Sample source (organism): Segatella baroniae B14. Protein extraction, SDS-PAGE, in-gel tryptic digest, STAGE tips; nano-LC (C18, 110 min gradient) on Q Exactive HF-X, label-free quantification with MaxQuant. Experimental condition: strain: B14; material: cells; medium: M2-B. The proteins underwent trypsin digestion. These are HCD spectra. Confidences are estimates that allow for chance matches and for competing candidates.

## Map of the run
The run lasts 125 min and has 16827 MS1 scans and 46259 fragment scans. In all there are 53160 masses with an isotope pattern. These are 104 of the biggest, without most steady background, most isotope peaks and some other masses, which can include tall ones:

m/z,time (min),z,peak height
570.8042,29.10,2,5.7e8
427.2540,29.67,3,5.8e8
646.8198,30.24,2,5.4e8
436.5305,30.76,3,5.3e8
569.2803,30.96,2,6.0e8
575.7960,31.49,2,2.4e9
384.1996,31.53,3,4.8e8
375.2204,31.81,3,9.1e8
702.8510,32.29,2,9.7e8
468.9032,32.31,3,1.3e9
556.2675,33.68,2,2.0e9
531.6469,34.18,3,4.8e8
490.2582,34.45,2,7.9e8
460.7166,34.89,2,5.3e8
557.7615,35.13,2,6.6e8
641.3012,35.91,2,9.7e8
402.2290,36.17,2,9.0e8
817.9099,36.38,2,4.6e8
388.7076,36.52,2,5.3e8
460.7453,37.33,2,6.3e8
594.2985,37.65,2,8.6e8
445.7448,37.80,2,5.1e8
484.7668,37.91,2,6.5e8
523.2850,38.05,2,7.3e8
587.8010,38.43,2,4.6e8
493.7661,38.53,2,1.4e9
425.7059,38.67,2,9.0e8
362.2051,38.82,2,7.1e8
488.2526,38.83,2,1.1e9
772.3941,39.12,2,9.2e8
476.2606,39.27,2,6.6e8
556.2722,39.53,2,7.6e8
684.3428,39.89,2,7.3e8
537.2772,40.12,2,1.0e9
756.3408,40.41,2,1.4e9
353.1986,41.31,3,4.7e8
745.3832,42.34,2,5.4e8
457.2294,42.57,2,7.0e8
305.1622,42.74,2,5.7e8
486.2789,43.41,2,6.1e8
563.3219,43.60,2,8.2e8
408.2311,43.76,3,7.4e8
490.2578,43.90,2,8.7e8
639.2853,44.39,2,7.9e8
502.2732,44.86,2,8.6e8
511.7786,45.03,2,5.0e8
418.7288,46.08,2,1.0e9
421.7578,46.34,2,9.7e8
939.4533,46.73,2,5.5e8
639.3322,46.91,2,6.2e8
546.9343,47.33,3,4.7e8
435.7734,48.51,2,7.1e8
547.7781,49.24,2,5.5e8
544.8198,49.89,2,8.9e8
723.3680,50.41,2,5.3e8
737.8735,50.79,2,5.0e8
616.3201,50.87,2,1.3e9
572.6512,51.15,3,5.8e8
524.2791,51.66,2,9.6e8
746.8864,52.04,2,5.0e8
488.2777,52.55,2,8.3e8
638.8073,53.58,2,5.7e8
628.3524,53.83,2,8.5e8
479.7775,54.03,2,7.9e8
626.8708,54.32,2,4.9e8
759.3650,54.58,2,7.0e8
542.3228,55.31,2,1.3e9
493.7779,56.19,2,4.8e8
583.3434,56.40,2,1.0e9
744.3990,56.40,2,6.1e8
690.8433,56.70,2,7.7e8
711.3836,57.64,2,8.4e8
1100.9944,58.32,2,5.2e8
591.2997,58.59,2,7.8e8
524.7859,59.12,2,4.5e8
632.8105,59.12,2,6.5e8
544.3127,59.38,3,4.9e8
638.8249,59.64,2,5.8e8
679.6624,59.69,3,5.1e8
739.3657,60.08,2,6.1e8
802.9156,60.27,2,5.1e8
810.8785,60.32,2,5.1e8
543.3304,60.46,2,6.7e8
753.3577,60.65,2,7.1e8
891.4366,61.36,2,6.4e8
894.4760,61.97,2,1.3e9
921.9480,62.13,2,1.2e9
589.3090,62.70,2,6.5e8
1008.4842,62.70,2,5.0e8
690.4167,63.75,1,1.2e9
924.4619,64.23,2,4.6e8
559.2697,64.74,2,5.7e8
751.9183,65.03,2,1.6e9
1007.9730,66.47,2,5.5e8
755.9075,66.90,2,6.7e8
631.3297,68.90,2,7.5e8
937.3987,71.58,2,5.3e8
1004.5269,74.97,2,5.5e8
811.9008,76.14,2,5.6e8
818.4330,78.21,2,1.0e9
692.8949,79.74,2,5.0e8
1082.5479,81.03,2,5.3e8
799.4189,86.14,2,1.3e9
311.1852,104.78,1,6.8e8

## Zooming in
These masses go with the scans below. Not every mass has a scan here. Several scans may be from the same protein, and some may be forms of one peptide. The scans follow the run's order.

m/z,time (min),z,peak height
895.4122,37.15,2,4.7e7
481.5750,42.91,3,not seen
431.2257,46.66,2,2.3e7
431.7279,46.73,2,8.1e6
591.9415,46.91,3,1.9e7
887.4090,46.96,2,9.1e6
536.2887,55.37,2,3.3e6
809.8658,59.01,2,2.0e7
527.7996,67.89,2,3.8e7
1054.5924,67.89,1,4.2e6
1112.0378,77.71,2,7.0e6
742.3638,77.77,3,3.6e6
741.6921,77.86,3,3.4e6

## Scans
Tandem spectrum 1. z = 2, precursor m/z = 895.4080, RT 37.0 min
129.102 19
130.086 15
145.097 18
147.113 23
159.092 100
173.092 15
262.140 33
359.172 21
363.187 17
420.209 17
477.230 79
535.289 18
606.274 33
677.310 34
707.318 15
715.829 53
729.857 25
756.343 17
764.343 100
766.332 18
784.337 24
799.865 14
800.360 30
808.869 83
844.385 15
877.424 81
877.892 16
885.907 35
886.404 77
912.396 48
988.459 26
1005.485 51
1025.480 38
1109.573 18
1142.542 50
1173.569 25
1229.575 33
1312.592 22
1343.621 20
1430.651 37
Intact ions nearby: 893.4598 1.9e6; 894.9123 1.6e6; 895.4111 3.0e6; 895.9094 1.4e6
Best candidate: TAWSNSHQISAEGGTDK as its M+1 isotope - strong, 90%
Source protein: TonB-dependent receptor, plug (PBR_0363, D8DY14, Segatella baroniae)
Fragment assignments: 129.10 [y1-H2O] | 130.09 [y1-NH3] | 145.10 [a2] | 147.11 [y1] | 159.09 [imm W] | 173.09 [b2] | 262.14 [y2] | 359.17 [b3] | 363.19 [y3] | 420.21 [y4] | 477.23 [y5] | 606.27 [y6] | 677.31 [y7] | 707.32 [y14-NH3 2+] | 715.83 [y14 2+] | 756.34 [a7] | 764.34 [y8] | 766.33 [b7-H2O] | 784.34 [b7] | 799.87 [y15-H2O 2+] | 800.36 [y15-NH3 2+] | 808.87 [y15 2+] | 844.39 [y16 2+] | 877.42 [y9] | 885.91 [parent-H2O 2+] | 886.40 [parent-NH3 2+] | 912.40 [b8] | 988.46 [y10-NH3] | 1005.49 [y10] | 1025.48 [b9] | 1142.54 [y11] | 1229.58 [y12] | 1312.59 [b12] | 1343.62 [y13] | 1430.65 [y14]

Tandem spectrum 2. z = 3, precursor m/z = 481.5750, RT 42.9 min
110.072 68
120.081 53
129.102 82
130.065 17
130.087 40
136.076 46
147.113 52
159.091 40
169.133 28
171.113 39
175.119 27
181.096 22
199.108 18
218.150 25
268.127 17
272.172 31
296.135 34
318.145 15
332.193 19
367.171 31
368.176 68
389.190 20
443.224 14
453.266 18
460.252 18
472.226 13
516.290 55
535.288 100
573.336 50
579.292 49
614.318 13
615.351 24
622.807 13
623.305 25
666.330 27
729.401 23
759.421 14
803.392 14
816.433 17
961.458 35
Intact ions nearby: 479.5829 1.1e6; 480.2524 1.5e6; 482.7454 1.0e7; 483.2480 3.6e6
Best candidate: PTSPVGTHMPGYAK - very strong, 99%
Source protein: TonB-dependent siderophore receptor (PBR_0438, D8DUF8, Segatella baroniae)
Fragment assignments: 110.07 [imm H] | 129.10 [y1-H2O] | 130.09 [y1-NH3] | 136.08 [imm Y] | 147.11 [y1] | 171.11 [a2] | 181.10 [b2-H2O] | 199.11 [b2] | 218.15 [y2] | 268.13 [b3-H2O] | 296.14 [internal-GTH] | 318.15 [internal-PGY] | 472.23 [y9-H2O 2+] | 535.29 [y5] | 579.29 [y11 2+] | 622.81 [y12 2+] | 666.33 [y6] | 803.39 [y7] | 961.46 [y9]

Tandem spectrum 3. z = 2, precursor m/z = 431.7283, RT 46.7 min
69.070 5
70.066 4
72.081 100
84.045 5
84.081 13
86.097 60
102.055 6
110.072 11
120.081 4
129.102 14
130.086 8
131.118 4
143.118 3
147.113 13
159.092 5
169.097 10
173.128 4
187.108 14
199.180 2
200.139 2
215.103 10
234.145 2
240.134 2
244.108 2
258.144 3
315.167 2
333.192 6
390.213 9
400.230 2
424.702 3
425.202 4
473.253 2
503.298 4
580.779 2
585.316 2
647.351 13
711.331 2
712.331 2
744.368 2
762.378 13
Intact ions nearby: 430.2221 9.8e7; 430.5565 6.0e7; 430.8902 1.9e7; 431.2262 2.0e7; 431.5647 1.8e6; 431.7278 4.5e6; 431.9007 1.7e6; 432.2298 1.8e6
Best candidate: VDGSLGWK as its M+1 isotope - very strong, 99%
Source protein: TonB-dependent siderophore receptor (PBR_0438, D8DUF8, Segatella baroniae)
Fragment assignments: 72.08 [imm V] | 84.08 [imm K-NH3] | 86.10 [imm L/I] | 129.10 [y1-H2O] | 130.09 [y1-NH3] | 147.11 [y1] | 159.09 [imm W] | 187.11 [a2] | 215.10 [b2] | 240.13 [internal-GSL-H2O] | 244.11 [internal-GW] | 258.14 [internal-GSL] | 315.17 [internal-GSLG] | 333.19 [y2] | 390.21 [y3] | 503.30 [y4] | 647.35 [y6] | 744.37 [y7-H2O] | 762.38 [y7]

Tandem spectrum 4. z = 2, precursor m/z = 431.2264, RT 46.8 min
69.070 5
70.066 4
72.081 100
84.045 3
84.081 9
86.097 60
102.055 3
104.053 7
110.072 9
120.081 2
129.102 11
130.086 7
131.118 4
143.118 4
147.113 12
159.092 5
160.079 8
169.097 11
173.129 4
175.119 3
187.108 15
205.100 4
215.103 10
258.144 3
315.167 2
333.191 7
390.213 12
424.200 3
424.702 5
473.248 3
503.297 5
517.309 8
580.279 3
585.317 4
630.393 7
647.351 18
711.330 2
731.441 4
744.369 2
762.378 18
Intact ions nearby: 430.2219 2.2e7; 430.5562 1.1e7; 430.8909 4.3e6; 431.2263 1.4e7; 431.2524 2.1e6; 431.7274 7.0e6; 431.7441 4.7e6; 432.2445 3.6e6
Best candidate: VDGSLGWK - very strong, 99%
Source protein: TonB-dependent siderophore receptor (PBR_0438, D8DUF8, Segatella baroniae)
Fragment assignments: 72.08 [imm V] | 84.08 [imm K-NH3] | 86.10 [imm L/I] | 129.10 [y1-H2O] | 130.09 [y1-NH3] | 147.11 [y1] | 159.09 [imm W] | 187.11 [a2] | 215.10 [b2] | 258.14 [internal-GSL] | 315.17 [internal-GSLG] | 333.19 [y2] | 390.21 [y3] | 503.30 [y4] | 647.35 [y6] | 744.37 [y7-H2O] | 762.38 [y7]

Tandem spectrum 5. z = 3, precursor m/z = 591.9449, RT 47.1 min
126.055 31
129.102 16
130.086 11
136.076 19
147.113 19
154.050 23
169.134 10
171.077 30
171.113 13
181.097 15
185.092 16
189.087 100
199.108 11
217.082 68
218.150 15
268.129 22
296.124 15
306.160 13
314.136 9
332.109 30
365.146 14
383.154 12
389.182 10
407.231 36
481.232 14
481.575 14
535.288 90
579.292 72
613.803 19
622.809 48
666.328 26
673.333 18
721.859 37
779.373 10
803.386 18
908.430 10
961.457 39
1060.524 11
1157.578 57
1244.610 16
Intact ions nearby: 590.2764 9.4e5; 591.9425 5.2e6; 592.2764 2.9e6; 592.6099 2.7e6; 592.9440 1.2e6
Compared with scan 2, this peptide measures about 331.11 Da heavier. Shared peaks include scan 2's y1, y2, y5, y6, y7, y9, y11 2+ and y12 2+.
Best candidate: SEDPTSPVGTHMPGYAK - strong, 90%
Source protein: TonB-dependent siderophore receptor (PBR_0438, D8DUF8, Segatella baroniae)
Fragment assignments: 129.10 [y1-H2O] | 130.09 [y1-NH3] | 136.08 [imm Y] | 147.11 [y1] | 171.11 [internal-PT-CO] | 181.10 [internal-PT-H2O] | 185.09 [internal-SP] | 189.09 [a2] | 199.11 [internal-PT] | 217.08 [b2] | 218.15 [y2] | 296.12 [internal-DPT-H2O] | 314.14 [internal-DPT] | 332.11 [b3] | 389.18 [internal-PGYA] | 481.23 [y9 2+] | 481.58 [y14 3+] | 535.29 [y5] | 579.29 [y11 2+] | 613.80 [y12-H2O 2+] | 622.81 [y12 2+] | 666.33 [y6] | 673.33 [y13 2+] | 721.86 [y14 2+] | 779.37 [y15 2+] | 803.39 [y7] | 961.46 [y9] | 1060.52 [y10] | 1157.58 [y11] | 1244.61 [y12]

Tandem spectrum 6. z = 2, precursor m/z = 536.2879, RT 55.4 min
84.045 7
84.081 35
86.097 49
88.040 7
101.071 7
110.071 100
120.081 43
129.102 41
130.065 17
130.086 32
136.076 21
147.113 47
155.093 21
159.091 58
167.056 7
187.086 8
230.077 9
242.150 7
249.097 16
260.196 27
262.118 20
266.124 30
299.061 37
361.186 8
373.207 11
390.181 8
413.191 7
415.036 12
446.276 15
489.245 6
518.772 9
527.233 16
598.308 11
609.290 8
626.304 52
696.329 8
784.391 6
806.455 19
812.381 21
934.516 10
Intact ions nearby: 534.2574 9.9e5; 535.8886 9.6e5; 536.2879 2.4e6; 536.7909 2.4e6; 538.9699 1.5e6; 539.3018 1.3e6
Best candidate: HQFNVWLK - very strong, 99%
Source protein: TonB-dependent siderophore receptor (PBR_0438, D8DUF8, Segatella baroniae)
Fragment assignments: 84.05 [imm Q-NH3] | 84.08 [imm K-NH3] | 86.10 [imm L/I] | 101.07 [imm Q] | 110.07 [imm H] | 120.08 [imm F] | 129.10 [y1-H2O] | 130.09 [y1-NH3] | 147.11 [y1] | 159.09 [imm W] | 249.10 [b2-NH3] | 260.20 [y2] | 262.12 [internal-FN] | 266.12 [b2] | 361.19 [internal-FNV] | 413.19 [b3] | 446.28 [y3] | 489.25 [internal-QFNV] | 527.23 [b4] | 598.31 [a5] | 626.30 [b5] | 784.39 [a6] | 806.46 [y6] | 812.38 [b6] | 934.52 [y7]

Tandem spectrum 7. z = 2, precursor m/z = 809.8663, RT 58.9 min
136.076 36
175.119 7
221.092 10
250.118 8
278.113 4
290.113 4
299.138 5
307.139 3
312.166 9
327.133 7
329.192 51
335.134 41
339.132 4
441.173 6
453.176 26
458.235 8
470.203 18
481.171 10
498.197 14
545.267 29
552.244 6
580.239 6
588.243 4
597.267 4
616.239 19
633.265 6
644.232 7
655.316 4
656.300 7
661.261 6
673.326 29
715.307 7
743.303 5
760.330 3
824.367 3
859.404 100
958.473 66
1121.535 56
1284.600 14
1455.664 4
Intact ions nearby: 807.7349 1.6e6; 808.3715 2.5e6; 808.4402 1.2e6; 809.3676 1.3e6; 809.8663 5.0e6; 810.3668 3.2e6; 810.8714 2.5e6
Best candidate: YGNYYVWQSEPGR - very strong, 99%
Source protein: TonB-dependent siderophore receptor (PBR_0438, D8DUF8, Segatella baroniae)
Fragment assignments: 136.08 [imm Y] | 175.12 [y1] | 221.09 [b2] | 250.12 [internal-NY-CO] | 278.11 [internal-NY] | 299.14 [internal-YY-CO] | 307.14 [a3] | 312.17 [y3-NH3] | 327.13 [internal-YY] | 329.19 [y3] | 335.13 [b3] | 441.17 [internal-NYY] | 458.24 [y4] | 470.20 [a4] | 481.17 [b4-NH3] | 498.20 [b4] | 545.27 [y5] | 633.27 [a5] | 644.23 [b5-NH3] | 655.32 [y6-H2O] | 656.30 [y6-NH3] | 661.26 [b5] | 673.33 [y6] | 743.30 [b6-NH3] | 760.33 [b6] | 859.40 [y7] | 958.47 [y8] | 1121.54 [y9] | 1284.60 [y10] | 1455.66 [y12]

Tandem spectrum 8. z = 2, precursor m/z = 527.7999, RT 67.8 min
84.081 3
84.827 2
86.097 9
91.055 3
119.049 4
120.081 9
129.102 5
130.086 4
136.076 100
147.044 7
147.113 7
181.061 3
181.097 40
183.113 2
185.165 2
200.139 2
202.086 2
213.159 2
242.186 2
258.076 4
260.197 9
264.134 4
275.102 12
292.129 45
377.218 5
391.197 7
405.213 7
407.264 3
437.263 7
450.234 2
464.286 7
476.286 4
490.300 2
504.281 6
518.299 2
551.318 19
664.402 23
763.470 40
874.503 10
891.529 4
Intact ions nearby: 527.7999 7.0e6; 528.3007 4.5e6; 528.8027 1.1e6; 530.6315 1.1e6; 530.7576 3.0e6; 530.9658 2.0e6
Best candidate: YQVLSGFLK - very strong, 99%
Source protein: TonB-dependent siderophore receptor (PBR_0438, D8DUF8, Segatella baroniae)
Fragment assignments: 84.08 [imm K-NH3] | 86.10 [imm L/I] | 120.08 [imm F] | 129.10 [y1-H2O] | 130.09 [y1-NH3] | 136.08 [imm Y] | 147.11 [y1] | 185.17 [internal-VL-CO] | 213.16 [internal-VL] | 242.19 [y2-H2O] | 260.20 [y2] | 264.13 [a2] | 275.10 [b2-NH3] | 292.13 [b2] | 391.20 [b3] | 405.21 [internal-LSGF] | 407.26 [y3] | 437.26 [y8-H2O 2+] | 464.29 [y4] | 476.29 [a4] | 504.28 [b4] | 551.32 [y5] | 664.40 [y6] | 763.47 [y7] | 874.50 [y8-NH3] | 891.53 [y8]

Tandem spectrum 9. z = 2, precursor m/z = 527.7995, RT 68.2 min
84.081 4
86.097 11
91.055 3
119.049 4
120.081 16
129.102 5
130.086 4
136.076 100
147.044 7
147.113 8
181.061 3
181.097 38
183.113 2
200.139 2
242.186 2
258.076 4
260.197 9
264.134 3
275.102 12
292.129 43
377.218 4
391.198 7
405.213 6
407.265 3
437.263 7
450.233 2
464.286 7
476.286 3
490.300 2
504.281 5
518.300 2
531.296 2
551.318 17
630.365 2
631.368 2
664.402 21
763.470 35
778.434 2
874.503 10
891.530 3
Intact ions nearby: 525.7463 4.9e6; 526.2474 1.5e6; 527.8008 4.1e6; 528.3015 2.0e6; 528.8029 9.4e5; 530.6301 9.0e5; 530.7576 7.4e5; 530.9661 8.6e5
Same precursor as scan 8 and at about the same time. The peaks in common include that scan's y1, y2, y3, y4, y5, y6, y7 and y8.
Best candidate: YQVLSGFLK - very strong, 99%
Source protein: TonB-dependent siderophore receptor (PBR_0438, D8DUF8, Segatella baroniae)
Fragment assignments: 84.08 [imm K-NH3] | 86.10 [imm L/I] | 120.08 [imm F] | 129.10 [y1-H2O] | 130.09 [y1-NH3] | 136.08 [imm Y] | 147.11 [y1] | 242.19 [y2-H2O] | 260.20 [y2] | 264.13 [a2] | 275.10 [b2-NH3] | 292.13 [b2] | 391.20 [b3] | 405.21 [internal-LSGF] | 407.27 [y3] | 437.26 [y8-H2O 2+] | 464.29 [y4] | 476.29 [a4] | 504.28 [b4] | 551.32 [y5] | 664.40 [y6] | 763.47 [y7] | 874.50 [y8-NH3] | 891.53 [y8]

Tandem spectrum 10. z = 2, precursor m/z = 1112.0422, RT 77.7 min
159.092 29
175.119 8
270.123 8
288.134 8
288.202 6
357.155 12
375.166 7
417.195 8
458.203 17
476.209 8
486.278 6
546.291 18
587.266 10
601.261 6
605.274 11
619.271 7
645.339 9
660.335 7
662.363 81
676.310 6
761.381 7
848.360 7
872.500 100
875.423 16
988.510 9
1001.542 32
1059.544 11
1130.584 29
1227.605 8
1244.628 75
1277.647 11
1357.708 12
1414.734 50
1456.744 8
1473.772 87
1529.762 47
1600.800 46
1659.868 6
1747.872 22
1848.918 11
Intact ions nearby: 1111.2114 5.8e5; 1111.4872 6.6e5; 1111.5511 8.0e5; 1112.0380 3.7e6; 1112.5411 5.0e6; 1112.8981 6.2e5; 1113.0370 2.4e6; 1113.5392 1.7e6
Best candidate: STWTFADGINEEPLPNYIR - very strong, 99%
Source protein: TonB-dependent siderophore receptor (PBR_0438, D8DUF8, Segatella baroniae)
Fragment assignments: 159.09 [imm W] | 175.12 [y1] | 270.12 [internal-TW-H2O] | 288.13 [internal-TW] | 288.20 [y2] | 357.16 [b3-H2O] | 375.17 [b3] | 458.20 [b4-H2O] | 476.21 [b4] | 605.27 [b5-H2O] | 645.34 [y5-NH3] | 662.36 [y5] | 676.31 [b6-H2O] | 848.36 [b8-H2O] | 872.50 [y7] | 1001.54 [y8] | 1130.58 [y9] | 1227.61 [y10-NH3] | 1244.63 [y10] | 1357.71 [y11] | 1414.73 [y12] | 1529.76 [y13] | 1600.80 [y14] | 1747.87 [y15] | 1848.92 [y16]
Apparently also in the isolation window: ITDSFSVPVFAAINTNPSSQK (2+, m/z 1112.07): 417.20 [b4] | 546.29 [y5] | 660.34 [y6] | 761.38 [y7] | 875.42 [y8] | 988.51 [y9] | 1059.54 [y10] | 1277.65 [y12] | 1473.77 [y14] | 1659.87 [y16]

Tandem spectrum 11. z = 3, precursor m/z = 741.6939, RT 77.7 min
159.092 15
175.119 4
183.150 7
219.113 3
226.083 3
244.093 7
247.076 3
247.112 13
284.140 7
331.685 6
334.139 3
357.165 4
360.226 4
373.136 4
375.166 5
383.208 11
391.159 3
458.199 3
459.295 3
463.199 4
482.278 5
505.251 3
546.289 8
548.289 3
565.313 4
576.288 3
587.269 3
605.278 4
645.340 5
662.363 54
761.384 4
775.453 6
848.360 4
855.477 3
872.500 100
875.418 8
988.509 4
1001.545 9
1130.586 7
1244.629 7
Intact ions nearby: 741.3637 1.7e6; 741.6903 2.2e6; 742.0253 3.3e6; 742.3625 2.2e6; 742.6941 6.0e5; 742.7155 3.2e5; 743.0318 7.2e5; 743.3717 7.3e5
The same neutral mass as scan 10, at another charge and at about the same time. The peaks in common include scan 10's b3, y1, y5, y7, y8, y9 and y10.
Best candidate: STWTFADGINEEPLPNYIR - very strong, 99%
Source protein: TonB-dependent siderophore receptor (PBR_0438, D8DUF8, Segatella baroniae)
Fragment assignments: 159.09 [imm W] | 175.12 [y1] | 219.11 [internal-FA] | 226.08 [internal-NE-H2O] | 244.09 [internal-NE] | 331.69 [y5 2+] | 334.14 [internal-FAD] | 373.14 [internal-NEE] | 375.17 [b3] | 391.16 [internal-FADG] | 548.29 [y4-NH3] | 565.31 [y4] | 605.28 [b5-H2O] | 645.34 [y5-NH3] | 662.36 [y5] | 775.45 [y6] | 848.36 [b8-H2O] | 855.48 [y7-NH3] | 872.50 [y7] | 1001.55 [y8] | 1130.59 [y9] | 1244.63 [y10]
Apparently also in the isolation window: ITDSFSVPVFAAINTNPSSQK (3+, m/z 741.72): 546.29 [y5] | 761.38 [y7] | 875.42 [y8] | 988.51 [y9]

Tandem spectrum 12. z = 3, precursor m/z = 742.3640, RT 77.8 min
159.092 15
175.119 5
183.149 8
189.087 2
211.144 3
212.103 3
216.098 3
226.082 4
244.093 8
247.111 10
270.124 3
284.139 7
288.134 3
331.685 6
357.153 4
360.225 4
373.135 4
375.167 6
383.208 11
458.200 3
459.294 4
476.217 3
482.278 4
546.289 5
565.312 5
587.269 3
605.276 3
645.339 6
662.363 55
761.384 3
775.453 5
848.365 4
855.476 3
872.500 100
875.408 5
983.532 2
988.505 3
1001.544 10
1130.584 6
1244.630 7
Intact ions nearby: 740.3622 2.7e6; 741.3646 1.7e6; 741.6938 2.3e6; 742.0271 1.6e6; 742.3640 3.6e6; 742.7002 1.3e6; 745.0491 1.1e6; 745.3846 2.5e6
Best candidate: STWTFADGINEEPLPNYIR as its M+2 isotope - very strong, 99%
Source protein: TonB-dependent siderophore receptor (PBR_0438, D8DUF8, Segatella baroniae)
Fragment assignments: 159.09 [imm W] | 175.12 [y1] | 183.15 [internal-PL-CO] | 189.09 [b2] | 211.14 [internal-PL] | 212.10 [internal-PN] | 216.10 [internal-NE-CO] | 226.08 [internal-NE-H2O] | 244.09 [internal-NE] | 270.12 [internal-TW-H2O] | 288.13 [internal-TW] | 331.69 [y5 2+] | 357.15 [b3-H2O] | 373.14 [internal-NEE] | 375.17 [b3] | 458.20 [b4-H2O] | 476.22 [b4] | 565.31 [y4] | 605.28 [b5-H2O] | 645.34 [y5-NH3] | 662.36 [y5] | 775.45 [y6] | 848.37 [b8-H2O] | 855.48 [y7-NH3] | 872.50 [y7] | 983.53 [y8-H2O] | 1001.54 [y8] | 1130.58 [y9] | 1244.63 [y10]

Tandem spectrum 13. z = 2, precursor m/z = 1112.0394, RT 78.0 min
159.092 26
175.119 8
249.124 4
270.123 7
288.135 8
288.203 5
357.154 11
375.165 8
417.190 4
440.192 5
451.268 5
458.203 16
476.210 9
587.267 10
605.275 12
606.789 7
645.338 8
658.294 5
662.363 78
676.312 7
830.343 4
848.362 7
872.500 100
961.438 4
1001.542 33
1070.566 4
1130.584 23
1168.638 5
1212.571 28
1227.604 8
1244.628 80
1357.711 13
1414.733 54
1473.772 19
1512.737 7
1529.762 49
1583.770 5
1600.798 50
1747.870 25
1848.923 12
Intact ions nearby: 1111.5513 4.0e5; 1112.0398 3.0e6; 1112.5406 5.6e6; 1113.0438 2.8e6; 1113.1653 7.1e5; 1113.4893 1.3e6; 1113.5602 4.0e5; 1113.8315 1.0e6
The same neutral mass as scan 11, in a different charge state and at about the same time. Shared peaks include that scan's b3, y1, y5, y7, y8, y9 and y10.
Best candidate: STWTFADGINEEPLPNYIR - very strong, 99%
Source protein: TonB-dependent siderophore receptor (PBR_0438, D8DUF8, Segatella baroniae)
Fragment assignments: 159.09 [imm W] | 175.12 [y1] | 249.12 [internal-TF] | 270.12 [internal-TW-H2O] | 288.14 [internal-TW] | 288.20 [y2] | 357.15 [b3-H2O] | 375.17 [b3] | 451.27 [y3] | 458.20 [b4-H2O] | 476.21 [b4] | 605.28 [b5-H2O] | 645.34 [y5-NH3] | 662.36 [y5] | 676.31 [b6-H2O] | 848.36 [b8-H2O] | 872.50 [y7] | 961.44 [b9-H2O] | 1001.54 [y8] | 1130.58 [y9] | 1227.60 [y10-NH3] | 1244.63 [y10] | 1357.71 [y11] | 1414.73 [y12] | 1512.74 [y13-NH3] | 1529.76 [y13] | 1583.77 [y14-NH3] | 1600.80 [y14] | 1747.87 [y15] | 1848.92 [y16]

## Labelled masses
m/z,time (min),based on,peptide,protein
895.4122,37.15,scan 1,TAWSNSHQISAEGGTDK as its M+1 isotope,"TonB-dependent receptor, plug (D8DY14)"
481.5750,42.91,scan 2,PTSPVGTHMPGYAK,TonB-dependent siderophore receptor (D8DUF8)
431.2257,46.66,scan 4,VDGSLGWK,TonB-dependent siderophore receptor (D8DUF8)
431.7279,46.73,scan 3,VDGSLGWK as its M+1 isotope,TonB-dependent siderophore receptor (D8DUF8)
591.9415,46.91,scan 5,SEDPTSPVGTHMPGYAK,TonB-dependent siderophore receptor (D8DUF8)
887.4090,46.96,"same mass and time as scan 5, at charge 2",SEDPTSPVGTHMPGYAK,TonB-dependent siderophore receptor (D8DUF8)
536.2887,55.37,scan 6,HQFNVWLK,TonB-dependent siderophore receptor (D8DUF8)
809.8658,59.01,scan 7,YGNYYVWQSEPGR,TonB-dependent siderophore receptor (D8DUF8)
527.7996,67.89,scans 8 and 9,YQVLSGFLK,TonB-dependent siderophore receptor (D8DUF8)
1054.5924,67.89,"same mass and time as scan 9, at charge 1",YQVLSGFLK,TonB-dependent siderophore receptor (D8DUF8)
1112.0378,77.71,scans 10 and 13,STWTFADGINEEPLPNYIR,TonB-dependent siderophore receptor (D8DUF8)
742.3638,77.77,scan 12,STWTFADGINEEPLPNYIR as its M+2 isotope,TonB-dependent siderophore receptor (D8DUF8)
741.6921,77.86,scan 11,STWTFADGINEEPLPNYIR,TonB-dependent siderophore receptor (D8DUF8)

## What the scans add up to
- Scans 2, 3, 4, 5, 6, 7, 8, 9, 10, 11, 12 and 13: 7 peptides of TonB-dependent siderophore receptor (PBR_0438, D8DUF8, Segatella baroniae). These scans cover residues 608-641, 656-682 and 706-718 of its 728 residues.